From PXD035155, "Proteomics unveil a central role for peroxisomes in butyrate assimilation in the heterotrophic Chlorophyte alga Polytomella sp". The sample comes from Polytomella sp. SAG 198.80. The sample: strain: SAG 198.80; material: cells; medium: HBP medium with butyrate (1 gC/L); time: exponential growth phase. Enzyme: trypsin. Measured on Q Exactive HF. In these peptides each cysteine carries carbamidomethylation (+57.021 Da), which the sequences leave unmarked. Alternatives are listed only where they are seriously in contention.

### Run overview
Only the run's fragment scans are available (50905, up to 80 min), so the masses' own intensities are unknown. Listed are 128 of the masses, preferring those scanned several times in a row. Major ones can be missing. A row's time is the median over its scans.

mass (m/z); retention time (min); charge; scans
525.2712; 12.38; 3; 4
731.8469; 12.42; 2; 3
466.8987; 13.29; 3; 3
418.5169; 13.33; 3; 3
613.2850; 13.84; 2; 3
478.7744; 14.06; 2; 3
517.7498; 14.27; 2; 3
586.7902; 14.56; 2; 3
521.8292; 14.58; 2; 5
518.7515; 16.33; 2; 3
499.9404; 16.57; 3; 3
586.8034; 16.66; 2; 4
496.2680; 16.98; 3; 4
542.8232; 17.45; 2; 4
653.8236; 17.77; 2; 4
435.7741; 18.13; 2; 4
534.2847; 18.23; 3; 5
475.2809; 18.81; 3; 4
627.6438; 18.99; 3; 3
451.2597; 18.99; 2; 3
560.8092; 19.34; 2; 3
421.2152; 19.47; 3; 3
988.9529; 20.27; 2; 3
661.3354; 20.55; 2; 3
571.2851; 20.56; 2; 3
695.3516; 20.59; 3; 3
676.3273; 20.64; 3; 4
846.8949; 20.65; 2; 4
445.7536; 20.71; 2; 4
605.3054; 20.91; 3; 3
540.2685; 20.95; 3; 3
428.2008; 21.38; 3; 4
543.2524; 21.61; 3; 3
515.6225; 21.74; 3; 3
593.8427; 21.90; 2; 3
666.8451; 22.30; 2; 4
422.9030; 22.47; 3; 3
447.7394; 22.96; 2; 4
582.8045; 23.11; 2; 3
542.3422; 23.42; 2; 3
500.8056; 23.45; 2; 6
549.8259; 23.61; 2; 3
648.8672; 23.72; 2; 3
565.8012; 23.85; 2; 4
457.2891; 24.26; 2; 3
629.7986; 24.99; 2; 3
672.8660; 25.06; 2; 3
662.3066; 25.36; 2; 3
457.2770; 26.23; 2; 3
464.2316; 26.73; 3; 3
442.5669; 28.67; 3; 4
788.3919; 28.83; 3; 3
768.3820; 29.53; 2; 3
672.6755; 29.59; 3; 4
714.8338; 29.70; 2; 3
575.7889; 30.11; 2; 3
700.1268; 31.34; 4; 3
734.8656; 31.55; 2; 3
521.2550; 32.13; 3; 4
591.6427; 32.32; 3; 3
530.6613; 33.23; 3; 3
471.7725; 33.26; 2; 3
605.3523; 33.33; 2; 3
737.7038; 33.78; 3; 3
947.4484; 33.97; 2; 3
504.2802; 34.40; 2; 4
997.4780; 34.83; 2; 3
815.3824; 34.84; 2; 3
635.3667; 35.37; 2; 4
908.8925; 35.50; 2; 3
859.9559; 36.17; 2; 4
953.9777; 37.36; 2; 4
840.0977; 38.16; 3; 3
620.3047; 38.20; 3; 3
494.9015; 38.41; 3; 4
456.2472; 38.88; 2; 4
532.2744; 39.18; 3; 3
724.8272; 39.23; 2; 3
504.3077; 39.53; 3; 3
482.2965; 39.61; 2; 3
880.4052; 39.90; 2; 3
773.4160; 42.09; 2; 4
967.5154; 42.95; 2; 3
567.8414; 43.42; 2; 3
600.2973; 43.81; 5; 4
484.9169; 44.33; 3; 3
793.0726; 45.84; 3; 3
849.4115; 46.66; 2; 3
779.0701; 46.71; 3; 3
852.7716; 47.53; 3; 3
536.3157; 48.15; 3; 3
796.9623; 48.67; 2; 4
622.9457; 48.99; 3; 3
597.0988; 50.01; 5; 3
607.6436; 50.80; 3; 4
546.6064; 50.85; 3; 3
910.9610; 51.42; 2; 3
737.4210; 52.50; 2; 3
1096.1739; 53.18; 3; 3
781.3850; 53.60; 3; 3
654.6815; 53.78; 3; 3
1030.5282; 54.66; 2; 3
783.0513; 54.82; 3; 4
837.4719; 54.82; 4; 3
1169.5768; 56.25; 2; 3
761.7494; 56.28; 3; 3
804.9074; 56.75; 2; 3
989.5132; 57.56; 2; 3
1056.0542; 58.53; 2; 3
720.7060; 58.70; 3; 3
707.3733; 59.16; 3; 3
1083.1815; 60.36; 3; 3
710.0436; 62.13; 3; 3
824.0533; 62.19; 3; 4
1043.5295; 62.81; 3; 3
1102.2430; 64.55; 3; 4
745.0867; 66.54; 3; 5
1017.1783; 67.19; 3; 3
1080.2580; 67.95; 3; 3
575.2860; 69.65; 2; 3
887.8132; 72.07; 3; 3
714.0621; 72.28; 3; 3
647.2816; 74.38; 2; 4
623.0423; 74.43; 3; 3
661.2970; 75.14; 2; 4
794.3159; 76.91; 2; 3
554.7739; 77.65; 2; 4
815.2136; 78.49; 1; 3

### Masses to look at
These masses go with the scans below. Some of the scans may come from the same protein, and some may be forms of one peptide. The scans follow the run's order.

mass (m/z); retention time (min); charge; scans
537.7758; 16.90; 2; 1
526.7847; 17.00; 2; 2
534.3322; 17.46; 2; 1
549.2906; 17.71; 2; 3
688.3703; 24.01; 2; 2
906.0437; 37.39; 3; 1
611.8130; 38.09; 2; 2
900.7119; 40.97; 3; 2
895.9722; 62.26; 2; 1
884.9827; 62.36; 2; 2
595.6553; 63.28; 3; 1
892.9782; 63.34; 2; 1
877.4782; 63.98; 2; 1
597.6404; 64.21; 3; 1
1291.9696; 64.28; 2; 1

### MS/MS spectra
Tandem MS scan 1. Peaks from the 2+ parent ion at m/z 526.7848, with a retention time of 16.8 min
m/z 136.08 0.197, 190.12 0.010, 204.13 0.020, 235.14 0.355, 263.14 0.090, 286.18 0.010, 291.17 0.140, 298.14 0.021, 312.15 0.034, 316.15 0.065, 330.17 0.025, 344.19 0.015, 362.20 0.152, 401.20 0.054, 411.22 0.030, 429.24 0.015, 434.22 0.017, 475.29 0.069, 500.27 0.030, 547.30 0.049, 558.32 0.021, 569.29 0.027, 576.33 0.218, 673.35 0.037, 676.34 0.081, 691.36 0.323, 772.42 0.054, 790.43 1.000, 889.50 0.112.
Potential peptides:
* YVVDTLASGK (confident, 99%)
Identified fragments:
m/z 136.08 0.197 imm. Y, 190.12 0.010 ?, 204.13 0.020 y2, 235.14 0.355 a2, 263.14 0.090 b2, 286.18 0.010 internal TLA, 291.17 0.140 y3, 298.14 0.021 internal VDT-H2O, 312.15 0.034 internal DTL-H2O, 316.15 0.065 internal VDT, 330.17 0.025 internal DTL, 344.19 0.015 b3-H2O, 362.20 0.152 b3, 401.20 0.054 ?, 411.22 0.030 ?, 429.24 0.015 internal VDTL, 434.22 0.017 ?, 475.29 0.069 y5, 500.27 0.030 ?, 547.30 0.049 ?, 558.32 0.021 y6-H2O, 569.29 0.027 ?, 576.33 0.218 y6, 673.35 0.037 b6-H2O, 676.34 0.081 ?, 691.36 0.323 b6, 772.42 0.054 y8-H2O, 790.43 1.000 y8, 889.50 0.112 y9.

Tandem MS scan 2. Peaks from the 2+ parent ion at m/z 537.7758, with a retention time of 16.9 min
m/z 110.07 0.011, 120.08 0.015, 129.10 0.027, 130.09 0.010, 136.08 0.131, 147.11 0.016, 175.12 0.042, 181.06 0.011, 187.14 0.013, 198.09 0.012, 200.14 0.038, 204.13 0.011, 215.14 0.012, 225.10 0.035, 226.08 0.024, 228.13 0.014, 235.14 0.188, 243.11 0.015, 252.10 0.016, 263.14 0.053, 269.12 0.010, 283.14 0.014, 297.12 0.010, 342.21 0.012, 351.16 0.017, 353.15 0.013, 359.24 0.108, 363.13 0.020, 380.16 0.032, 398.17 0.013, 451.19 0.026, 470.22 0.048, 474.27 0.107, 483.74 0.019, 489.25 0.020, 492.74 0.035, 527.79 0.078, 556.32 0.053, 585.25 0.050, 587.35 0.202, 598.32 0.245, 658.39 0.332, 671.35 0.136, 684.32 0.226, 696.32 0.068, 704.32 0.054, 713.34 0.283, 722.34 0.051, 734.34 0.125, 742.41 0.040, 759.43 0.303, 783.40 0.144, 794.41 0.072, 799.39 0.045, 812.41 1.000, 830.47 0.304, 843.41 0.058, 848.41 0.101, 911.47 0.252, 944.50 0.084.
Relative to scan 1, the neutral mass is about 21.98 Da heavier. Shared peaks include scan 1's b2 and y2. Shifted by that mass: that scan's b6 to 713.34, y8 to 812.41, y9 to 911.47.
Potential peptides:
* YVVDTLASGK with a sodium ion in place of a proton (+21.982 Da); the site is not settled (fairly confident, 90%)
Identified fragments:
m/z 110.07 0.011 ?, 120.08 0.015 ?, 129.10 0.027 y1-H2O, 130.09 0.010 y1-NH3, 136.08 0.131 imm. Y, 147.11 0.016 y1, 175.12 0.042 ?, 181.06 0.011 ?, 187.14 0.013 ?, 198.09 0.012 ?, 200.14 0.038 ?, 204.13 0.011 y2, 215.14 0.012 ?, 225.10 0.035 ?, 226.08 0.024 ?, 228.13 0.014 ?, 235.14 0.188 a2, 243.11 0.015 ?, 252.10 0.016 ?, 263.14 0.053 b2, 269.12 0.010 ?, 283.14 0.014 ?, 297.12 0.010 ?, 342.21 0.012 ?, 351.16 0.017 ?, 353.15 0.013 ?, 359.24 0.108 ?, 363.13 0.020 ?, 380.16 0.032 ?, 398.17 0.013 ?, 451.19 0.026 ?, 470.22 0.048 ?, 474.27 0.107 ?, 483.74 0.019 ?, 489.25 0.020 ?, 492.74 0.035 ?, 527.79 0.078 ?, 556.32 0.053 ?, 585.25 0.050 ?, 587.35 0.202 ?, 598.32 0.245 ?, 658.39 0.332 ?, 671.35 0.136 ?, 684.32 0.226 ?, 696.32 0.068 y7-NH3, 704.32 0.054 ?, 713.34 0.283 b6, 722.34 0.051 ?, 734.34 0.125 ?, 742.41 0.040 ?, 759.43 0.303 ?, 783.40 0.144 ?, 794.41 0.072 y8-H2O, 799.39 0.045 ?, 812.41 1.000 y8, 830.47 0.304 ?, 843.41 0.058 ?, 848.41 0.101 ?, 911.47 0.252 y9, 944.50 0.084 ?.

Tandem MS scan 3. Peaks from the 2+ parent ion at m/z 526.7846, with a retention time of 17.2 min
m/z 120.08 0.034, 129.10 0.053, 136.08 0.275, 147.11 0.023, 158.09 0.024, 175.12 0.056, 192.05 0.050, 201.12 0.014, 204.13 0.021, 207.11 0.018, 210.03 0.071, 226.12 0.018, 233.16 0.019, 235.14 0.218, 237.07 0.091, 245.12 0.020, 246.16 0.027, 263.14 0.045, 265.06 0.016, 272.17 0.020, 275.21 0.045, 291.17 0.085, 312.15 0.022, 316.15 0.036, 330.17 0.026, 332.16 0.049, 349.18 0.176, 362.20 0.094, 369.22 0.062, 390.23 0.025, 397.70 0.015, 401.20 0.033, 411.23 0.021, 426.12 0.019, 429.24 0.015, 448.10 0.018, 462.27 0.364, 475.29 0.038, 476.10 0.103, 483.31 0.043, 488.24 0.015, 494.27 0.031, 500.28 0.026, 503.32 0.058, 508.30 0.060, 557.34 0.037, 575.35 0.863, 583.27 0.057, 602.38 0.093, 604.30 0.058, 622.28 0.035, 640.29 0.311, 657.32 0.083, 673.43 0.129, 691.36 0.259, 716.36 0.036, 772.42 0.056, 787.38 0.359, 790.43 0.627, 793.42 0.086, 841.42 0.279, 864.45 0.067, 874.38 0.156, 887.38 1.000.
Same precursor as scan 1 and at about the same time. Recurring here: scan 1's b2, b3, b6, y2, y3, y5 and y8.
Potential peptides:
* YVVDTLASGK (confident, 99%)
Identified fragments:
m/z 120.08 0.034 ?, 129.10 0.053 y1-H2O, 136.08 0.275 imm. Y, 147.11 0.023 y1, 158.09 0.024 ?, 175.12 0.056 ?, 192.05 0.050 ?, 201.12 0.014 ?, 204.13 0.021 y2, 207.11 0.018 ?, 210.03 0.071 ?, 226.12 0.018 ?, 233.16 0.019 ?, 235.14 0.218 a2, 237.07 0.091 ?, 245.12 0.020 ?, 246.16 0.027 ?, 263.14 0.045 b2, 265.06 0.016 ?, 272.17 0.020 ?, 275.21 0.045 ?, 291.17 0.085 y3, 312.15 0.022 internal DTL-H2O, 316.15 0.036 internal VDT, 330.17 0.026 internal DTL, 332.16 0.049 ?, 349.18 0.176 ?, 362.20 0.094 b3, 369.22 0.062 ?, 390.23 0.025 ?, 397.70 0.015 ?, 401.20 0.033 internal DTLA, 411.23 0.021 ?, 426.12 0.019 ?, 429.24 0.015 ?, 448.10 0.018 ?, 462.27 0.364 ?, 475.29 0.038 y5, 476.10 0.103 ?, 483.31 0.043 ?, 488.24 0.015 ?, 494.27 0.031 ?, 500.28 0.026 ?, 503.32 0.058 ?, 508.30 0.060 ?, 557.34 0.037 ?, 575.35 0.863 ?, 583.27 0.057 ?, 602.38 0.093 ?, 604.30 0.058 ?, 622.28 0.035 ?, 640.29 0.311 ?, 657.32 0.083 ?, 673.43 0.129 ?, 691.36 0.259 b6, 716.36 0.036 ?, 772.42 0.056 y8-H2O, 787.38 0.359 ?, 790.43 0.627 y8, 793.42 0.086 ?, 841.42 0.279 ?, 864.45 0.067 ?, 874.38 0.156 ?, 887.38 1.000 ?.

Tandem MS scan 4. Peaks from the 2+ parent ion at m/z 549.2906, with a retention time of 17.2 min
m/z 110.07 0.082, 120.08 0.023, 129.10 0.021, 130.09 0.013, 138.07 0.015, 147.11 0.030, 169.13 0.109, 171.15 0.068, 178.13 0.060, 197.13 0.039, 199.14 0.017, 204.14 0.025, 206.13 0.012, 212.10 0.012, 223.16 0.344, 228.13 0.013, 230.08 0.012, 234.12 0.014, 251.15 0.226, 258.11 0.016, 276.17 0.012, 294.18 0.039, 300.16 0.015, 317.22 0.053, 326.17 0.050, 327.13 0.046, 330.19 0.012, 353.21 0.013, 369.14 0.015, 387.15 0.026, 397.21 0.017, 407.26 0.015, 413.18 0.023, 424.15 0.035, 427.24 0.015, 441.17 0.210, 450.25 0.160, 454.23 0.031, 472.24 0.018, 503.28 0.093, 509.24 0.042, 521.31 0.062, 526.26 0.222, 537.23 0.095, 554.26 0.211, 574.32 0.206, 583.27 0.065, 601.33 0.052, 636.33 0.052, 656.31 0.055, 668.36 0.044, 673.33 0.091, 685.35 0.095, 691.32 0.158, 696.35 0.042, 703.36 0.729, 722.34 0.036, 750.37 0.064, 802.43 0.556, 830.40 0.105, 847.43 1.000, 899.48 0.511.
Potential peptides:
* HLPNDNLFK (confident, 99%)
Identified fragments:
m/z 110.07 0.082 imm. H, 120.08 0.023 imm. F, 129.10 0.021 y1-H2O, 130.09 0.013 y1-NH3, 138.07 0.015 ?, 147.11 0.030 y1, 169.13 0.109 ?, 171.15 0.068 ?, 178.13 0.060 ?, 197.13 0.039 ?, 199.14 0.017 ?, 204.14 0.025 ?, 206.13 0.012 ?, 212.10 0.012 ?, 223.16 0.344 a2, 228.13 0.013 ?, 230.08 0.012 ?, 234.12 0.014 ?, 251.15 0.226 b2, 258.11 0.016 ?, 276.17 0.012 y2-H2O, 294.18 0.039 y2, 300.16 0.015 ?, 317.22 0.053 ?, 326.17 0.050 ?, 327.13 0.046 internal PND, 330.19 0.012 b3-H2O, 353.21 0.013 ?, 369.14 0.015 ?, 387.15 0.026 ?, 397.21 0.017 ?, 407.26 0.015 y3, 413.18 0.023 ?, 424.15 0.035 ?, 427.24 0.015 ?, 441.17 0.210 internal PNDN, 450.25 0.160 ?, 454.23 0.031 ?, 472.24 0.018 y8-NH3(2+), 503.28 0.093 ?, 509.24 0.042 ?, 521.31 0.062 y4, 526.26 0.222 ?, 537.23 0.095 ?, 554.26 0.211 internal PNDNL, 574.32 0.206 ?, 583.27 0.065 ?, 601.33 0.052 ?, 636.33 0.052 y5, 656.31 0.055 ?, 668.36 0.044 ?, 673.33 0.091 ?, 685.35 0.095 ?, 691.32 0.158 b6, 696.35 0.042 ?, 703.36 0.729 ?, 722.34 0.036 ?, 750.37 0.064 y6, 802.43 0.556 ?, 830.40 0.105 y7-NH3, 847.43 1.000 y7, 899.48 0.511 ?.

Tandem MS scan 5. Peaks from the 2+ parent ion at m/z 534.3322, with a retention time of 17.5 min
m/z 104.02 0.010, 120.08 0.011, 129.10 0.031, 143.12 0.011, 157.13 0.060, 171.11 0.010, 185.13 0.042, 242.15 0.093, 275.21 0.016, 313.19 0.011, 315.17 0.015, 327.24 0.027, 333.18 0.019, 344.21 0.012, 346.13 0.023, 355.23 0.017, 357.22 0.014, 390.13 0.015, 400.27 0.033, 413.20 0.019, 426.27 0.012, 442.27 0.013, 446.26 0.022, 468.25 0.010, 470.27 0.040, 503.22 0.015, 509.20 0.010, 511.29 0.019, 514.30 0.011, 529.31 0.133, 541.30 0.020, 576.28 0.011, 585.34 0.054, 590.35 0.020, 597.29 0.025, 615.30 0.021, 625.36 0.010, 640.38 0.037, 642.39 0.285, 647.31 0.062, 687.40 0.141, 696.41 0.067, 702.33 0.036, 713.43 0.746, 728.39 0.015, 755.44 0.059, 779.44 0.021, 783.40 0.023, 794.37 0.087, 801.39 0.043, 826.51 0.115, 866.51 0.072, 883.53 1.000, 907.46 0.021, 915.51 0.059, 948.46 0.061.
Potential peptides:
* ALGLAIERPK (confident, 99%)
Identified fragments:
m/z 104.02 0.010 ?, 120.08 0.011 ?, 129.10 0.031 y1-H2O, 143.12 0.011 internal LG-CO, 157.13 0.060 a2, 171.11 0.010 internal LG, 185.13 0.042 b2, 242.15 0.093 b3, 275.21 0.016 ?, 313.19 0.011 y5-NH3(2+), 315.17 0.015 ?, 327.24 0.027 a4, 333.18 0.019 ?, 344.21 0.012 ?, 346.13 0.023 ?, 355.23 0.017 b4, 357.22 0.014 y6(2+), 390.13 0.015 ?, 400.27 0.033 y3, 413.20 0.019 ?, 426.27 0.012 b5, 442.27 0.013 y8(2+), 446.26 0.022 ?, 468.25 0.010 ?, 470.27 0.040 internal AIER, 503.22 0.015 ?, 509.20 0.010 ?, 511.29 0.019 y4-H2O, 514.30 0.011 ?, 529.31 0.133 y4, 541.30 0.020 ?, 576.28 0.011 ?, 585.34 0.054 ?, 590.35 0.020 ?, 597.29 0.025 ?, 615.30 0.021 ?, 625.36 0.010 ?, 640.38 0.037 ?, 642.39 0.285 y5, 647.31 0.062 ?, 687.40 0.141 ?, 696.41 0.067 y6-NH3, 702.33 0.036 ?, 713.43 0.746 y6, 728.39 0.015 ?, 755.44 0.059 ?, 779.44 0.021 ?, 783.40 0.023 ?, 794.37 0.087 ?, 801.39 0.043 ?, 826.51 0.115 y7, 866.51 0.072 y8-NH3, 883.53 1.000 y8, 907.46 0.021 ?, 915.51 0.059 ?, 948.46 0.061 ?.

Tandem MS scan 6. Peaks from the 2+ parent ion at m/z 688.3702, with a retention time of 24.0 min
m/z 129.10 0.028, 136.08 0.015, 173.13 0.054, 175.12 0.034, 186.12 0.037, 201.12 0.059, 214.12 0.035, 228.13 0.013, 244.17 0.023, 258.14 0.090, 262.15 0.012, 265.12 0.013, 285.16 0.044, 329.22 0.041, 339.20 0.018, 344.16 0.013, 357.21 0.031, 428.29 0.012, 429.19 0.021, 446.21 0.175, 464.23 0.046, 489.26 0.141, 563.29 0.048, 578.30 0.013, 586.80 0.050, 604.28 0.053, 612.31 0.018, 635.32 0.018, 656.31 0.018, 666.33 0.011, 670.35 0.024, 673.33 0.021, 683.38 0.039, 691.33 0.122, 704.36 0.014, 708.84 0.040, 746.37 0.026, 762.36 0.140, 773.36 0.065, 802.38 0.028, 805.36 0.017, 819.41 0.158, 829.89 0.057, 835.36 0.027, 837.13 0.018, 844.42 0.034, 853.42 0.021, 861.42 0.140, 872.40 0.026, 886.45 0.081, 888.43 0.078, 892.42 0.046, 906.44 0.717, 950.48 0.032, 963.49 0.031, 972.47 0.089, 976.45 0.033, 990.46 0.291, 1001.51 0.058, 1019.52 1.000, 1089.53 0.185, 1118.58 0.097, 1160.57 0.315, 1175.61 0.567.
Potential peptides:
* SLGVLSQQVW[+15.9949]SR (fairly confident, 90%)
Identified fragments:
m/z 129.10 0.028 ?, 136.08 0.015 ?, 173.13 0.054 a2, 175.12 0.034 y1, 186.12 0.037 ?, 201.12 0.059 b2, 214.12 0.035 ?, 228.13 0.013 internal QV, 244.17 0.023 ?, 258.14 0.090 b3, 262.15 0.012 y2, 265.12 0.013 ?, 285.16 0.044 ?, 329.22 0.041 a4, 339.20 0.018 b4-H2O, 344.16 0.013 internal SQQ, 357.21 0.031 b4, 428.29 0.012 ?, 429.19 0.021 ?, 446.21 0.175 y3-H2O, 464.23 0.046 y3, 489.26 0.141 ?, 563.29 0.048 y4, 578.30 0.013 ?, 586.80 0.050 ?, 604.28 0.053 ?, 612.31 0.018 ?, 635.32 0.018 ?, 656.31 0.018 ?, 666.33 0.011 ?, 670.35 0.024 ?, 673.33 0.021 ?, 683.38 0.039 ?, 691.33 0.122 ?, 704.36 0.014 ?, 708.84 0.040 ?, 746.37 0.026 ?, 762.36 0.140 ?, 773.36 0.065 ?, 802.38 0.028 y6-NH3, 805.36 0.017 ?, 819.41 0.158 y6, 829.89 0.057 ?, 835.36 0.027 ?, 837.13 0.018 ?, 844.42 0.034 ?, 853.42 0.021 ?, 861.42 0.140 ?, 872.40 0.026 ?, 886.45 0.081 ?, 888.43 0.078 y7-H2O, 892.42 0.046 ?, 906.44 0.717 y7, 950.48 0.032 ?, 963.49 0.031 ?, 972.47 0.089 ?, 976.45 0.033 ?, 990.46 0.291 ?, 1001.51 0.058 y8-H2O, 1019.52 1.000 y8, 1089.53 0.185 ?, 1118.58 0.097 ?, 1160.57 0.315 ?, 1175.61 0.567 y10.

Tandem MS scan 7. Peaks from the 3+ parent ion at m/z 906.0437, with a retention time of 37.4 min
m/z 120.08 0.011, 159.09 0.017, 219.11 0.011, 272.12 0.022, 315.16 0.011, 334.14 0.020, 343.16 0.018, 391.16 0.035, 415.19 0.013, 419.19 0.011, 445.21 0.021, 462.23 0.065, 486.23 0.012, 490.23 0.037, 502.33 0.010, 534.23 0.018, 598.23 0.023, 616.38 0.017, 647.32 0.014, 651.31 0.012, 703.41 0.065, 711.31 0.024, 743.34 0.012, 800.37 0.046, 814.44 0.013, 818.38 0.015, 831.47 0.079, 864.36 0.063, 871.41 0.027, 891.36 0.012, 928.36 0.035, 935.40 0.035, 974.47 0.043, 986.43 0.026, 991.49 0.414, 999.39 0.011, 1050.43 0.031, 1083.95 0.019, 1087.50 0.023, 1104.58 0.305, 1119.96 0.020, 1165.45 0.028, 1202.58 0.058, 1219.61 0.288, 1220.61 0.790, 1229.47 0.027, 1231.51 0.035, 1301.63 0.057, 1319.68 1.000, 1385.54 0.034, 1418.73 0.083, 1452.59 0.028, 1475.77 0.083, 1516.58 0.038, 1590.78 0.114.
Potential peptides:
* LDWAANLSHQMGYDDAGCIEM[+15.9949]M[+15.9949]R (fairly confident, 90%)
Identified fragments:
m/z 120.08 0.011 ?, 159.09 0.017 imm. W, 219.11 0.011 ?, 272.12 0.022 ?, 315.16 0.011 ?, 334.14 0.020 ?, 343.16 0.018 ?, 391.16 0.035 ?, 415.19 0.013 b3, 419.19 0.011 ?, 445.21 0.021 ?, 462.23 0.065 ?, 486.23 0.012 b4, 490.23 0.037 ?, 502.33 0.010 ?, 534.23 0.018 y4-CH4SO, 598.23 0.023 y4, 616.38 0.017 ?, 647.32 0.014 y5-CH4SO, 651.31 0.012 ?, 703.41 0.065 ?, 711.31 0.024 y5, 743.34 0.012 ?, 800.37 0.046 ?, 814.44 0.013 ?, 818.38 0.015 ?, 831.47 0.079 ?, 864.36 0.063 y7-CH4SO, 871.41 0.027 ?, 891.36 0.012 ?, 928.36 0.035 y7, 935.40 0.035 y8-CH4SO, 974.47 0.043 ?, 986.43 0.026 ?, 991.49 0.414 ?, 999.39 0.011 y8, 1050.43 0.031 y9-CH4SO, 1083.95 0.019 ?, 1087.50 0.023 ?, 1104.58 0.305 ?, 1119.96 0.020 ?, 1165.45 0.028 y10-CH4SO, 1202.58 0.058 ?, 1219.61 0.288 ?, 1220.61 0.790 ?, 1229.47 0.027 y10, 1231.51 0.035 ?, 1301.63 0.057 ?, 1319.68 1.000 ?, 1385.54 0.034 y12-CH4SO, 1418.73 0.083 ?, 1452.59 0.028 ?, 1475.77 0.083 ?, 1516.58 0.038 y13-CH4SO, 1590.78 0.114 ?.
Further peaks fit a co-eluting peptide: FADGVVDICQSNTILR (2+, m/z 904.45): b2 219.11, b3 334.14, b4 391.16, b5 490.23, y4 502.33, y6 703.41, y7 831.47, y8 991.49, y9 1104.58, y10 1219.61

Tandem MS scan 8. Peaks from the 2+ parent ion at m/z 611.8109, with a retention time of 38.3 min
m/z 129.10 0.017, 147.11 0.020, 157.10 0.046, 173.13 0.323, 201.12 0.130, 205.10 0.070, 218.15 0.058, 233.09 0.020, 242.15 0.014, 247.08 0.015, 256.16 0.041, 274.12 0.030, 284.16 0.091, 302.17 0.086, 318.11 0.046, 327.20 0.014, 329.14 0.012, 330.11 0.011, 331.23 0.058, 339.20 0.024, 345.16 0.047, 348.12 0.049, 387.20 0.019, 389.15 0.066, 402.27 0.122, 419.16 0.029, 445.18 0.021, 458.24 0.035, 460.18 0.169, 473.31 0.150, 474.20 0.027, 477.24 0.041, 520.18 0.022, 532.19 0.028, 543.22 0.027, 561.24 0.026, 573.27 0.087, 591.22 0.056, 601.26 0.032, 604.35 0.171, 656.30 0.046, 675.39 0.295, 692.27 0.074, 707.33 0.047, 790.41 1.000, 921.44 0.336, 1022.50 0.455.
Potential peptides:
* SLTMDAMAALAK (confident, 99%)
Identified fragments:
m/z 129.10 0.017 y1-H2O, 147.11 0.020 y1, 157.10 0.046 ?, 173.13 0.323 a2, 201.12 0.130 b2, 205.10 0.070 internal TM-CO, 218.15 0.058 y2, 233.09 0.020 internal TM, 242.15 0.014 ?, 247.08 0.015 internal MD, 256.16 0.041 internal AAL, 274.12 0.030 internal AMA, 284.16 0.091 b3-H2O, 302.17 0.086 b3, 318.11 0.046 internal MDA, 327.20 0.014 internal AALA, 329.14 0.012 ?, 330.11 0.011 internal TMD-H2O, 331.23 0.058 y3, 339.20 0.024 ?, 345.16 0.047 internal AMAA, 348.12 0.049 internal TMD, 387.20 0.019 internal MAAL, 389.15 0.066 internal DAMA, 402.27 0.122 y4, 419.16 0.029 internal TMDA, 445.18 0.021 ?, 458.24 0.035 ?, 460.18 0.169 ?, 473.31 0.150 y5, 474.20 0.027 ?, 477.24 0.041 ?, 520.18 0.022 ?, 532.19 0.028 ?, 543.22 0.027 ?, 561.24 0.026 ?, 573.27 0.087 ?, 591.22 0.056 ?, 601.26 0.032 b6-H2O, 604.35 0.171 y6, 656.30 0.046 ?, 675.39 0.295 y7, 692.27 0.074 ?, 707.33 0.047 ?, 790.41 1.000 y8, 921.44 0.336 ?, 1022.50 0.455 y10.

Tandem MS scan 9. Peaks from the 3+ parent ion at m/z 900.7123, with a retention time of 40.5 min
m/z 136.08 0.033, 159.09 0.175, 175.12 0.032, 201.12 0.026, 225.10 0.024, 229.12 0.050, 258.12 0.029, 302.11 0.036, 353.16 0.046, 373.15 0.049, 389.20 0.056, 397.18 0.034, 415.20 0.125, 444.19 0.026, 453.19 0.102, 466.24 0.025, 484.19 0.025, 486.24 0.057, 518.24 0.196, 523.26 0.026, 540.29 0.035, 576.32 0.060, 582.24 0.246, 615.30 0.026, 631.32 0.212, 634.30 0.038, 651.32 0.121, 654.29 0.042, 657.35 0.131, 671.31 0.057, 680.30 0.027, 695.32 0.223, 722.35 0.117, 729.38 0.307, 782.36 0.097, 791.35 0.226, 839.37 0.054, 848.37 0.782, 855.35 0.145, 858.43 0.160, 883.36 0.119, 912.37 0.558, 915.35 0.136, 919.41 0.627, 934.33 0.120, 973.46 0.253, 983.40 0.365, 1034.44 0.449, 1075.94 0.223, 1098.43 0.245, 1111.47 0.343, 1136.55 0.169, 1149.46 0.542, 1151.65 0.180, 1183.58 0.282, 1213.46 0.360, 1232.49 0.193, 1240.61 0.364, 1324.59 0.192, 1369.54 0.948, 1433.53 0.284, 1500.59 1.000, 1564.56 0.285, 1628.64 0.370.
Compared with scan 7, the neutral mass is about 15.99 Da lighter. Shared peaks include scan 7's b3 and b4. Shifted by that mass: that scan's y4 to 582.24, y5 to 695.32, y7 to 912.37, y8 to 983.40, y10 to 1213.46.
Potential peptides:
* LDWAANLSHQMGYDDAGCIEM[+15.9949]MR (tentative, 50%)
* LDWAANLSHQMGYDDAGCIEMM[+15.9949]R (tentative, 50%)
Too few site-determining ions to place the modification firmly.
Identified fragments for the leading candidate:
m/z 136.08 0.033 imm. Y, 159.09 0.175 imm. W, 175.12 0.032 y1, 201.12 0.026 a2, 225.10 0.024 ?, 229.12 0.050 b2, 258.12 0.029 ?, 302.11 0.036 ?, 353.16 0.046 internal SHQ, 373.15 0.049 internal DWA, 389.20 0.056 y3-CH4SO, 397.18 0.034 b3-H2O, 415.20 0.125 b3, 444.19 0.026 internal DWAA, 453.19 0.102 y3, 466.24 0.025 internal LSHQ, 484.19 0.025 internal SHQM, 486.24 0.057 b4, 518.24 0.196 y4-CH4SO, 523.26 0.026 ?, 540.29 0.035 ?, 576.32 0.060 ?, 582.24 0.246 y4, 615.30 0.026 ?, 631.32 0.212 y5-CH4SO, 634.30 0.038 b11(2+), 651.32 0.121 ?, 654.29 0.042 b6-NH3, 657.35 0.131 ?, 671.31 0.057 b6, 680.30 0.027 ?, 695.32 0.223 y5, 722.35 0.117 ?, 729.38 0.307 ?, 782.36 0.097 ?, 791.35 0.226 y6-CH4SO, 839.37 0.054 ?, 848.37 0.782 y7-CH4SO, 855.35 0.145 y6, 858.43 0.160 ?, 883.36 0.119 y15-CH4SO(2+), 912.37 0.558 y7, 915.35 0.136 y15(2+), 919.41 0.627 y8-CH4SO, 934.33 0.120 ?, 973.46 0.253 ?, 983.40 0.365 y8, 1034.44 0.449 y9-CH4SO, 1075.94 0.223 ?, 1098.43 0.245 y9, 1111.47 0.343 ?, 1136.55 0.169 b10, 1149.46 0.542 y10-CH4SO, 1151.65 0.180 ?, 1183.58 0.282 ?, 1213.46 0.360 y10, 1232.49 0.193 ?, 1240.61 0.364 ?, 1324.59 0.192 b12, 1369.54 0.948 y12-CH4SO, 1433.53 0.284 y12, 1500.59 1.000 y13-CH4SO, 1564.56 0.285 y13, 1628.64 0.370 y14-CH4SO.

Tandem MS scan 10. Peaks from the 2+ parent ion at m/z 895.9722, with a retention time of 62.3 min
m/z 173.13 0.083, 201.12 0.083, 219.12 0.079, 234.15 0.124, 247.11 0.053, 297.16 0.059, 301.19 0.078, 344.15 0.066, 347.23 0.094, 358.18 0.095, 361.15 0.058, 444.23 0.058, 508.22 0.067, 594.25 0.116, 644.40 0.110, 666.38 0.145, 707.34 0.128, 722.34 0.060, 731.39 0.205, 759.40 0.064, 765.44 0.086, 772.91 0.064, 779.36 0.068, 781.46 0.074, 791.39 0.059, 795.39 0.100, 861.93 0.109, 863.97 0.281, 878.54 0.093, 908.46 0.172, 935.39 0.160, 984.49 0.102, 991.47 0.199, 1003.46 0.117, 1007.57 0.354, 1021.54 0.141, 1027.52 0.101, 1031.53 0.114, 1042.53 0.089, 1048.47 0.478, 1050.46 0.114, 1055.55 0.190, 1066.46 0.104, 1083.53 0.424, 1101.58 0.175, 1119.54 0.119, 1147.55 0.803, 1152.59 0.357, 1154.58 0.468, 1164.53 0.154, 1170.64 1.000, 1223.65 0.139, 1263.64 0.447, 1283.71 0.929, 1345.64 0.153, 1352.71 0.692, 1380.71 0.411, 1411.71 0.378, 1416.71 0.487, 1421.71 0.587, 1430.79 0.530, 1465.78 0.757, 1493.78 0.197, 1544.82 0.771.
Potential peptides:
* M[+15.9949]VNFLYEIVPTVLSK and a sodium ion in place of a proton (+21.982 Da), position not fixed by the fragments (fairly confident, 90%)
Identified fragments:
m/z 173.13 0.083 ?, 201.12 0.083 ?, 219.12 0.079 a2, 234.15 0.124 y2, 247.11 0.053 b2, 297.16 0.059 ?, 301.19 0.078 ?, 344.15 0.066 ?, 347.23 0.094 y3, 358.18 0.095 ?, 361.15 0.058 b3, 444.23 0.058 b4-CH4SO, 508.22 0.067 b4, 594.25 0.116 ?, 644.40 0.110 y6, 666.38 0.145 ?, 707.34 0.128 ?, 722.34 0.060 ?, 731.39 0.205 ?, 759.40 0.064 ?, 765.44 0.086 ?, 772.91 0.064 y13(2+), 779.36 0.068 ?, 781.46 0.074 ?, 791.39 0.059 ?, 795.39 0.100 ?, 861.93 0.109 ?, 863.97 0.281 ?, 878.54 0.093 ?, 908.46 0.172 ?, 935.39 0.160 b7, 984.49 0.102 ?, 991.47 0.199 ?, 1003.46 0.117 ?, 1007.57 0.354 y9, 1021.54 0.141 ?, 1027.52 0.101 ?, 1031.53 0.114 ?, 1042.53 0.089 ?, 1048.47 0.478 b8, 1050.46 0.114 ?, 1055.55 0.190 ?, 1066.46 0.104 ?, 1083.53 0.424 ?, 1101.58 0.175 ?, 1119.54 0.119 ?, 1147.55 0.803 b9, 1152.59 0.357 ?, 1154.58 0.468 ?, 1164.53 0.154 ?, 1170.64 1.000 y10, 1223.65 0.139 ?, 1263.64 0.447 ?, 1283.71 0.929 y11, 1345.64 0.153 b11, 1352.71 0.692 ?, 1380.71 0.411 b12-CH4SO, 1411.71 0.378 ?, 1416.71 0.487 ?, 1421.71 0.587 ?, 1430.79 0.530 y12, 1465.78 0.757 ?, 1493.78 0.197 ?, 1544.82 0.771 y13.

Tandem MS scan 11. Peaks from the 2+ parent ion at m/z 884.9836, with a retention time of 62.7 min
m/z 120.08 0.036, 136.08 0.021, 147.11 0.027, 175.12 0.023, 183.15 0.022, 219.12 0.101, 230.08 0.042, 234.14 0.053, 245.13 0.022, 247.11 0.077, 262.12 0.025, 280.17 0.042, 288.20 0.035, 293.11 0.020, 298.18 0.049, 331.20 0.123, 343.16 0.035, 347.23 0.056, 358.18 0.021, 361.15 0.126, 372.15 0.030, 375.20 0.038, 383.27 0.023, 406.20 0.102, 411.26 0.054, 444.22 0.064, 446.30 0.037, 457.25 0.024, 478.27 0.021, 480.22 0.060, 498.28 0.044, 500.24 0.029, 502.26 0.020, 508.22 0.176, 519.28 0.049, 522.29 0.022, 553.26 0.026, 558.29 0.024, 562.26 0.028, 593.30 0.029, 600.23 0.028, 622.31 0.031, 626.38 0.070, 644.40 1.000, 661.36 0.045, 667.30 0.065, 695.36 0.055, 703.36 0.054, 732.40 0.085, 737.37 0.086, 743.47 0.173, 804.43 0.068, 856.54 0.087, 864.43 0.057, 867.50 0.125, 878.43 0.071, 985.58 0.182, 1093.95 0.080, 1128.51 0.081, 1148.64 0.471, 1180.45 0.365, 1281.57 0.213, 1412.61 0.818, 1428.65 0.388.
Against scan 10, this peptide measures about 21.98 Da lighter. Recurring here: that scan's b2, b3, b4, y2, y3 and y6. Shifted by that mass: that scan's y9 to 985.58, y10 to 1148.64.
Potential peptides:
* M[+15.9949]VNFLYEIVPTVLSK (confident, 99%)
Identified fragments:
m/z 120.08 0.036 imm. F, 136.08 0.021 imm. Y, 147.11 0.027 y1, 175.12 0.023 ?, 183.15 0.022 ?, 219.12 0.101 a2, 230.08 0.042 ?, 234.14 0.053 y2, 245.13 0.022 ?, 247.11 0.077 b2, 262.12 0.025 internal NF, 280.17 0.042 internal VPT-H2O, 288.20 0.035 ?, 293.11 0.020 internal YE, 298.18 0.049 internal VPT, 331.20 0.123 ?, 343.16 0.035 ?, 347.23 0.056 y3, 358.18 0.021 ?, 361.15 0.126 b3, 372.15 0.030 ?, 375.20 0.038 internal NFL, 383.27 0.023 ?, 406.20 0.102 internal LYE, 411.26 0.054 internal IVPT, 444.22 0.064 b4-CH4SO, 446.30 0.037 y4, 457.25 0.024 ?, 478.27 0.021 ?, 480.22 0.060 a4, 498.28 0.044 ?, 500.24 0.029 ?, 502.26 0.020 ?, 508.22 0.176 b4, 519.28 0.049 internal LYEI, 522.29 0.022 ?, 553.26 0.026 ?, 558.29 0.024 ?, 562.26 0.028 ?, 593.30 0.029 ?, 600.23 0.028 ?, 622.31 0.031 ?, 626.38 0.070 y6-H2O, 644.40 1.000 y6, 661.36 0.045 ?, 667.30 0.065 ?, 695.36 0.055 ?, 703.36 0.054 ?, 732.40 0.085 ?, 737.37 0.086 ?, 743.47 0.173 y7, 804.43 0.068 ?, 856.54 0.087 y8, 864.43 0.057 ?, 867.50 0.125 ?, 878.43 0.071 ?, 985.58 0.182 y9, 1093.95 0.080 ?, 1128.51 0.081 ?, 1148.64 0.471 y10, 1180.45 0.365 ?, 1281.57 0.213 ?, 1412.61 0.818 ?, 1428.65 0.388 ?.

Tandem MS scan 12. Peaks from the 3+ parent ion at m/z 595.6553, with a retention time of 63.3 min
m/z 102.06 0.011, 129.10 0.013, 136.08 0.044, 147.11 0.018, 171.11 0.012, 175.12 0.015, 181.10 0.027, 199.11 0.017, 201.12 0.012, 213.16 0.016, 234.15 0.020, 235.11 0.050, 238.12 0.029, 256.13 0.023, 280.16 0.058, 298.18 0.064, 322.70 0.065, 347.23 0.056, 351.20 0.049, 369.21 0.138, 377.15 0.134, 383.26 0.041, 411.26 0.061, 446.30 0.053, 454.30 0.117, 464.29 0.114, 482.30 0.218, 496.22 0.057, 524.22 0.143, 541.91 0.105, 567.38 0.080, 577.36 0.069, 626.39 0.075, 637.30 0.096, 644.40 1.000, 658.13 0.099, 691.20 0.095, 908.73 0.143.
Relative to scan 11, the neutral mass is about 15.99 Da heavier. The peaks in common include that scan's y1, y2, y3, y4 and y6. Moved by the same mass: scan 11's b3 to 377.15, b4 to 524.22.
Potential peptides:
* M[+31.9898]VNFLYEIVPTVLSK (fairly confident, 90%)
Identified fragments:
m/z 102.06 0.011 imm. E, 129.10 0.013 y1-H2O, 136.08 0.044 imm. Y, 147.11 0.018 y1, 171.11 0.012 internal PT-CO, 175.12 0.015 ?, 181.10 0.027 internal PT-H2O, 199.11 0.017 internal PT, 201.12 0.012 internal TV, 213.16 0.016 internal IV, 234.15 0.020 y2, 235.11 0.050 a2, 238.12 0.029 ?, 256.13 0.023 ?, 280.16 0.058 internal VPT-H2O, 298.18 0.064 internal VPT, 322.70 0.065 y6(2+), 347.23 0.056 y3, 351.20 0.049 ?, 369.21 0.138 ?, 377.15 0.134 b3, 383.26 0.041 ?, 411.26 0.061 internal IVPT, 446.30 0.053 y4, 454.30 0.117 ?, 464.29 0.114 ?, 482.30 0.218 ?, 496.22 0.057 ?, 524.22 0.143 b4, 541.91 0.105 ?, 567.38 0.080 ?, 577.36 0.069 ?, 626.39 0.075 y6-H2O, 637.30 0.096 b5, 644.40 1.000 y6, 658.13 0.099 ?, 691.20 0.095 ?, 908.73 0.143 ?.

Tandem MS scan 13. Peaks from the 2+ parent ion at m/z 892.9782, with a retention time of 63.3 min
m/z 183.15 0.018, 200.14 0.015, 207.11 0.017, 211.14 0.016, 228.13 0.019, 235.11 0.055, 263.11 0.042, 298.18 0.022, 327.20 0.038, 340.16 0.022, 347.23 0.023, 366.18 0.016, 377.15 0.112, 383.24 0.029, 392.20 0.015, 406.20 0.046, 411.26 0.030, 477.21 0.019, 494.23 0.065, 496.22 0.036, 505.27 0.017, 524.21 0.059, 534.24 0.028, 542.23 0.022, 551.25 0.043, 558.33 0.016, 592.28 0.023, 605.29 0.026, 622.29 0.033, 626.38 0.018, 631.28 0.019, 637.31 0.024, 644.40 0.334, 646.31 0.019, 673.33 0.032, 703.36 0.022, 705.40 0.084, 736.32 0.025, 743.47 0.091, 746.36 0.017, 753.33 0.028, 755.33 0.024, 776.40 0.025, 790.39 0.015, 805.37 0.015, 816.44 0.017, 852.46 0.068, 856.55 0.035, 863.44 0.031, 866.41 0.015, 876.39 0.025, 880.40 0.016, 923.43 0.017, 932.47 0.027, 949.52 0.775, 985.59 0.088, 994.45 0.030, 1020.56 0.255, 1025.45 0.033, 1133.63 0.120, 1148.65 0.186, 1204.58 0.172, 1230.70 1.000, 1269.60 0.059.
Same neutral mass as scan 12, at another charge and at about the same time. Shared peaks include scan 12's b3, b4, b5, y3 and y6.
Potential peptides:
* M[+31.9898]VNFLYEIVPTVLSK (fairly confident, 85%)
* something else (doubtful, 15%)
Identified fragments:
m/z 183.15 0.018 ?, 200.14 0.015 ?, 207.11 0.017 ?, 211.14 0.016 ?, 228.13 0.019 ?, 235.11 0.055 a2, 263.11 0.042 b2, 298.18 0.022 internal VPT, 327.20 0.038 ?, 340.16 0.022 ?, 347.23 0.023 y3, 366.18 0.016 ?, 377.15 0.112 b3, 383.24 0.029 ?, 392.20 0.015 ?, 406.20 0.046 internal LYE, 411.26 0.030 internal IVPT, 477.21 0.019 ?, 494.23 0.065 ?, 496.22 0.036 a4, 505.27 0.017 internal YEIV, 524.21 0.059 b4, 534.24 0.028 ?, 542.23 0.022 ?, 551.25 0.043 ?, 558.33 0.016 ?, 592.28 0.023 ?, 605.29 0.026 ?, 622.29 0.033 ?, 626.38 0.018 y6-H2O, 631.28 0.019 ?, 637.31 0.024 b5, 644.40 0.334 y6, 646.31 0.019 ?, 673.33 0.032 ?, 703.36 0.022 ?, 705.40 0.084 ?, 736.32 0.025 ?, 743.47 0.091 y7, 746.36 0.017 ?, 753.33 0.028 ?, 755.33 0.024 ?, 776.40 0.025 ?, 790.39 0.015 ?, 805.37 0.015 ?, 816.44 0.017 ?, 852.46 0.068 ?, 856.55 0.035 y8, 863.44 0.031 ?, 866.41 0.015 ?, 876.39 0.025 ?, 880.40 0.016 ?, 923.43 0.017 ?, 932.47 0.027 ?, 949.52 0.775 ?, 985.59 0.088 y9, 994.45 0.030 ?, 1020.56 0.255 ?, 1025.45 0.033 ?, 1133.63 0.120 ?, 1148.65 0.186 y10, 1204.58 0.172 ?, 1230.70 1.000 ?, 1269.60 0.059 ?.

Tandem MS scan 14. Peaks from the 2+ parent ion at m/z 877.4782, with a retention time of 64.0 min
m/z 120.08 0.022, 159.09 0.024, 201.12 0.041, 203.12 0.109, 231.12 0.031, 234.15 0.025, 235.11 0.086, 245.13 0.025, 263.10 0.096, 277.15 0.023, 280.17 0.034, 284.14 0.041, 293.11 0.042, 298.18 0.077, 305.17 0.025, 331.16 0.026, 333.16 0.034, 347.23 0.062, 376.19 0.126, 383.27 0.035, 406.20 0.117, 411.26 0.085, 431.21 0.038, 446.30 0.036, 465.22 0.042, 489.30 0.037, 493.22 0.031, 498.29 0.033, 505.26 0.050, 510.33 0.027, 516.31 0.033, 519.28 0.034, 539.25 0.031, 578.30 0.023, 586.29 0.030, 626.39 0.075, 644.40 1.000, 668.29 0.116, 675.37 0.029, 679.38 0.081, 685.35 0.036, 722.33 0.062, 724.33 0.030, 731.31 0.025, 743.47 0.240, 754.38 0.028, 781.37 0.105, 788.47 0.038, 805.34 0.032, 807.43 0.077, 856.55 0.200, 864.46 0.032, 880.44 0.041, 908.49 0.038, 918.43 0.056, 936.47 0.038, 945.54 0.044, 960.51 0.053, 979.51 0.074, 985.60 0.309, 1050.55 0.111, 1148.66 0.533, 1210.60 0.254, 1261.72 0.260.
Compared with scan 11, the neutral mass is about 15.01 Da lighter. Recurring here: that scan's y2, y3, y4, y6, y7, y8, y9 and y10. Moved by the same mass: that scan's b4 to 493.22.
Potential peptides:
* MVN[+0.9840]FLYEIVPTVLSK (fairly confident, 90%)
Identified fragments:
m/z 120.08 0.022 imm. F, 159.09 0.024 ?, 201.12 0.041 internal TV, 203.12 0.109 a2, 231.12 0.031 b2, 234.15 0.025 y2, 235.11 0.086 internal N[+0.9840]F-CO, 245.13 0.025 ?, 263.10 0.096 internal N[+0.9840]F, 277.15 0.023 internal LY, 280.17 0.034 internal VPT-H2O, 284.14 0.041 ?, 293.11 0.042 internal YE, 298.18 0.077 internal VPT, 305.17 0.025 ?, 331.16 0.026 ?, 333.16 0.034 ?, 347.23 0.062 y3, 376.19 0.126 internal N[+0.9840]FL, 383.27 0.035 ?, 406.20 0.117 internal LYE, 411.26 0.085 internal IVPT, 431.21 0.038 ?, 446.30 0.036 y4, 465.22 0.042 a4, 489.30 0.037 ?, 493.22 0.031 b4, 498.29 0.033 internal PTVLS, 505.26 0.050 internal YEIV, 510.33 0.027 ?, 516.31 0.033 ?, 519.28 0.034 internal LYEI, 539.25 0.031 internal N[+0.9840]FLY, 578.30 0.023 ?, 586.29 0.030 ?, 626.39 0.075 y6-H2O, 644.40 1.000 y6, 668.29 0.116 ?, 675.37 0.029 ?, 679.38 0.081 ?, 685.35 0.036 ?, 722.33 0.062 ?, 724.33 0.030 ?, 731.31 0.025 ?, 743.47 0.240 y7, 754.38 0.028 ?, 781.37 0.105 ?, 788.47 0.038 ?, 805.34 0.032 ?, 807.43 0.077 ?, 856.55 0.200 y8, 864.46 0.032 ?, 880.44 0.041 ?, 908.49 0.038 ?, 918.43 0.056 ?, 936.47 0.038 ?, 945.54 0.044 ?, 960.51 0.053 ?, 979.51 0.074 ?, 985.60 0.309 y9, 1050.55 0.111 ?, 1148.66 0.533 y10, 1210.60 0.254 ?, 1261.72 0.260 ?.

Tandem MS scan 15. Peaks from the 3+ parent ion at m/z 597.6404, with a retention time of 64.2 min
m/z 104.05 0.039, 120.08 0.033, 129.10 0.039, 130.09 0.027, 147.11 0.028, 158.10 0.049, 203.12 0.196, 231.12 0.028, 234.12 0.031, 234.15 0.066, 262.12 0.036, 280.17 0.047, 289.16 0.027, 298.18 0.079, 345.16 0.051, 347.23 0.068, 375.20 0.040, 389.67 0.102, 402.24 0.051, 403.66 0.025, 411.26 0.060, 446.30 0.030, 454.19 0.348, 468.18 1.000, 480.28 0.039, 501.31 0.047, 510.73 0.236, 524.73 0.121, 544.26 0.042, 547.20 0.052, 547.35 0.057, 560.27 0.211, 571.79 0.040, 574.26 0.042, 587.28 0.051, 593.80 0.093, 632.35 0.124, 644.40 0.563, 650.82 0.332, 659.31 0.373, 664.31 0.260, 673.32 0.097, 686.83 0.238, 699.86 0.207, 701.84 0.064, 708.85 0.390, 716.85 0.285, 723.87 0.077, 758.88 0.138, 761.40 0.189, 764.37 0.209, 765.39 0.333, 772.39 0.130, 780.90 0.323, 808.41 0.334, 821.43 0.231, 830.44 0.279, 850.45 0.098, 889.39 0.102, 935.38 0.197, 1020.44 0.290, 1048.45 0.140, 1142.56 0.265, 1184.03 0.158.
Relative to scan 12, this peptide measures about 5.96 Da heavier. Recurring here: scan 12's y1, y2, y3, y4 and y6.
Potential peptides:
* MVNFLYEIVPTVLSK with a calcium ion in place of two protons (+37.947 Da); the site is not settled (fairly confident, 90%)
Identified fragments:
m/z 104.05 0.039 imm. M, 120.08 0.033 imm. F, 129.10 0.039 y1-H2O, 130.09 0.027 y1-NH3, 147.11 0.028 y1, 158.10 0.049 ?, 203.12 0.196 a2, 231.12 0.028 b2, 234.12 0.031 ?, 234.15 0.066 y2, 262.12 0.036 ?, 280.17 0.047 internal VPT-H2O, 289.16 0.027 ?, 298.18 0.079 internal VPT, 345.16 0.051 b3, 347.23 0.068 y3, 375.20 0.040 internal NFL, 389.67 0.102 ?, 402.24 0.051 ?, 403.66 0.025 ?, 411.26 0.060 internal IVPT, 446.30 0.030 y4, 454.19 0.348 ?, 468.18 1.000 ?, 480.28 0.039 ?, 501.31 0.047 ?, 510.73 0.236 ?, 524.73 0.121 ?, 544.26 0.042 ?, 547.20 0.052 ?, 547.35 0.057 y5, 560.27 0.211 ?, 571.79 0.040 ?, 574.26 0.042 ?, 587.28 0.051 ?, 593.80 0.093 y10(2+), 632.35 0.124 ?, 644.40 0.563 y6, 650.82 0.332 ?, 659.31 0.373 ?, 664.31 0.260 ?, 673.32 0.097 ?, 686.83 0.238 ?, 699.86 0.207 ?, 701.84 0.064 ?, 708.85 0.390 ?, 716.85 0.285 ?, 723.87 0.077 y12(2+), 758.88 0.138 ?, 761.40 0.189 ?, 764.37 0.209 ?, 765.39 0.333 ?, 772.39 0.130 y13-NH3(2+), 780.90 0.323 y13(2+), 808.41 0.334 ?, 821.43 0.231 y14-H2O(2+), 830.44 0.279 y14(2+), 850.45 0.098 ?, 889.39 0.102 ?, 935.38 0.197 b7, 1020.44 0.290 ?, 1048.45 0.140 b8, 1142.56 0.265 ?, 1184.03 0.158 ?.

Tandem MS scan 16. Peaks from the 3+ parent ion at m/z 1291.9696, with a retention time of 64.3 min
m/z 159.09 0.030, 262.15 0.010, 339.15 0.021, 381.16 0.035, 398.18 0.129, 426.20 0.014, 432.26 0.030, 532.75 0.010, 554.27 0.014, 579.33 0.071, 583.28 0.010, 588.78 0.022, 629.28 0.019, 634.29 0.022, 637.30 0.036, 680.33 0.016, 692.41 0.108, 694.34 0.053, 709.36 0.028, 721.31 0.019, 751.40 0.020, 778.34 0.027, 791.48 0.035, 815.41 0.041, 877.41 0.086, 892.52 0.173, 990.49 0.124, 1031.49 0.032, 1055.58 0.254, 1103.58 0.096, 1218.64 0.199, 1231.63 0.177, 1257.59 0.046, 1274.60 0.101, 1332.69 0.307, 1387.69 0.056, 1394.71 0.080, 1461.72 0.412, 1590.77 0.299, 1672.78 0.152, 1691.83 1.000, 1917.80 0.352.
Potential peptides:
* NPWPNVDAHSGVLLQYYNITEENYYTVLFAVSR picked at isotope +1 (leaning, 75%)
* NPWPNVDAHSGVLLQ[+0.9840]YYNITEENYYTVLFAVSR (doubtful, 10%)
* something else (doubtful, 15%)
A deamidated peptide is hard to tell from a heavier isotope of the unmodified one.
Identified fragments for the leading candidate:
m/z 159.09 0.030 imm. W, 262.15 0.010 y2, 339.15 0.021 ?, 381.16 0.035 b3-NH3, 398.18 0.129 b3, 426.20 0.014 internal PNVD, 432.26 0.030 y4, 532.75 0.010 ?, 554.27 0.014 ?, 579.33 0.071 y5, 583.28 0.010 ?, 588.78 0.022 ?, 629.28 0.019 b12-NH3(2+), 634.29 0.022 ?, 637.30 0.036 ?, 680.33 0.016 ?, 692.41 0.108 y6, 694.34 0.053 b13(2+), 709.36 0.028 ?, 721.31 0.019 ?, 751.40 0.020 ?, 778.34 0.027 ?, 791.48 0.035 y7, 815.41 0.041 ?, 877.41 0.086 ?, 892.52 0.173 y8, 990.49 0.124 ?, 1031.49 0.032 ?, 1055.58 0.254 y9, 1103.58 0.096 ?, 1218.64 0.199 y10, 1231.63 0.177 ?, 1257.59 0.046 b12-NH3, 1274.60 0.101 b12, 1332.69 0.307 y11, 1387.69 0.056 b13, 1394.71 0.080 ?, 1461.72 0.412 y12, 1590.77 0.299 y13, 1672.78 0.152 ?, 1691.83 1.000 y14, 1917.80 0.352 ?.

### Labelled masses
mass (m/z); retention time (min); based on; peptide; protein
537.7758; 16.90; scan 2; YVVDTLASGK with a sodium ion in place of a proton (+21.982 Da); the site is not settled; Citrate synthase (A0A6U0X887)
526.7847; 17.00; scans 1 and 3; YVVDTLASGK; Citrate synthase (A0A6U0X887)
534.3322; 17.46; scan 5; ALGLAIERPK; Citrate synthase (A0A6U0X887)
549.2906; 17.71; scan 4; HLPNDNLFK; Citrate synthase (A0A6U0X887)
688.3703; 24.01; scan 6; SLGVLSQQVW[+15.9949]SR; Citrate synthase (A0A6U0X887)
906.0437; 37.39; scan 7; LDWAANLSHQMGYDDAGCIEM[+15.9949]M[+15.9949]R; Citrate synthase (A0A6U0X887)
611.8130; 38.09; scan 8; SLTMDAMAALAK; Citrate synthase (A0A6U0X887)
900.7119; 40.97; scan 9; LDWAANLSHQMGYDDAGCIEM[+15.9949]MR (site uncertain); Citrate synthase (A0A6U0X887)
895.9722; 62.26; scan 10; M[+15.9949]VNFLYEIVPTVLSK + a sodium ion in place of a proton (+21.982 Da) (site open); Citrate synthase (A0A6U0X887)
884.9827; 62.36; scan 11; M[+15.9949]VNFLYEIVPTVLSK; Citrate synthase (A0A6U0X887)
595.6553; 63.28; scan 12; M[+31.9898]VNFLYEIVPTVLSK; Citrate synthase (A0A6U0X887)
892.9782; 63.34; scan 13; M[+31.9898]VNFLYEIVPTVLSK; Citrate synthase (A0A6U0X887)
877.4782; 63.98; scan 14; MVN[+0.9840]FLYEIVPTVLSK; Citrate synthase (A0A6U0X887)
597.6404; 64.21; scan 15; MVNFLYEIVPTVLSK + a calcium ion in place of two protons (+37.947 Da) (site open); Citrate synthase (A0A6U0X887)
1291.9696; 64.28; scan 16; NPWPNVDAHSGVLLQYYNITEENYYTVLFAVSR picked at isotope +1 (uncertain); Citrate synthase (A0A6U0X887)

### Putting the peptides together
- Scans 1, 2, 3, 4, 5, 6, 7, 8, 9, 10, 11, 12, 13, 14, 15 and 16: 8 peptides of Citrate synthase (PPAR00522_LOCUS15355, A0A6U0X887, Polytomella parva). These scans cover residues 235-257, 332-341, 368-391 and 397-463 of its 463 residues.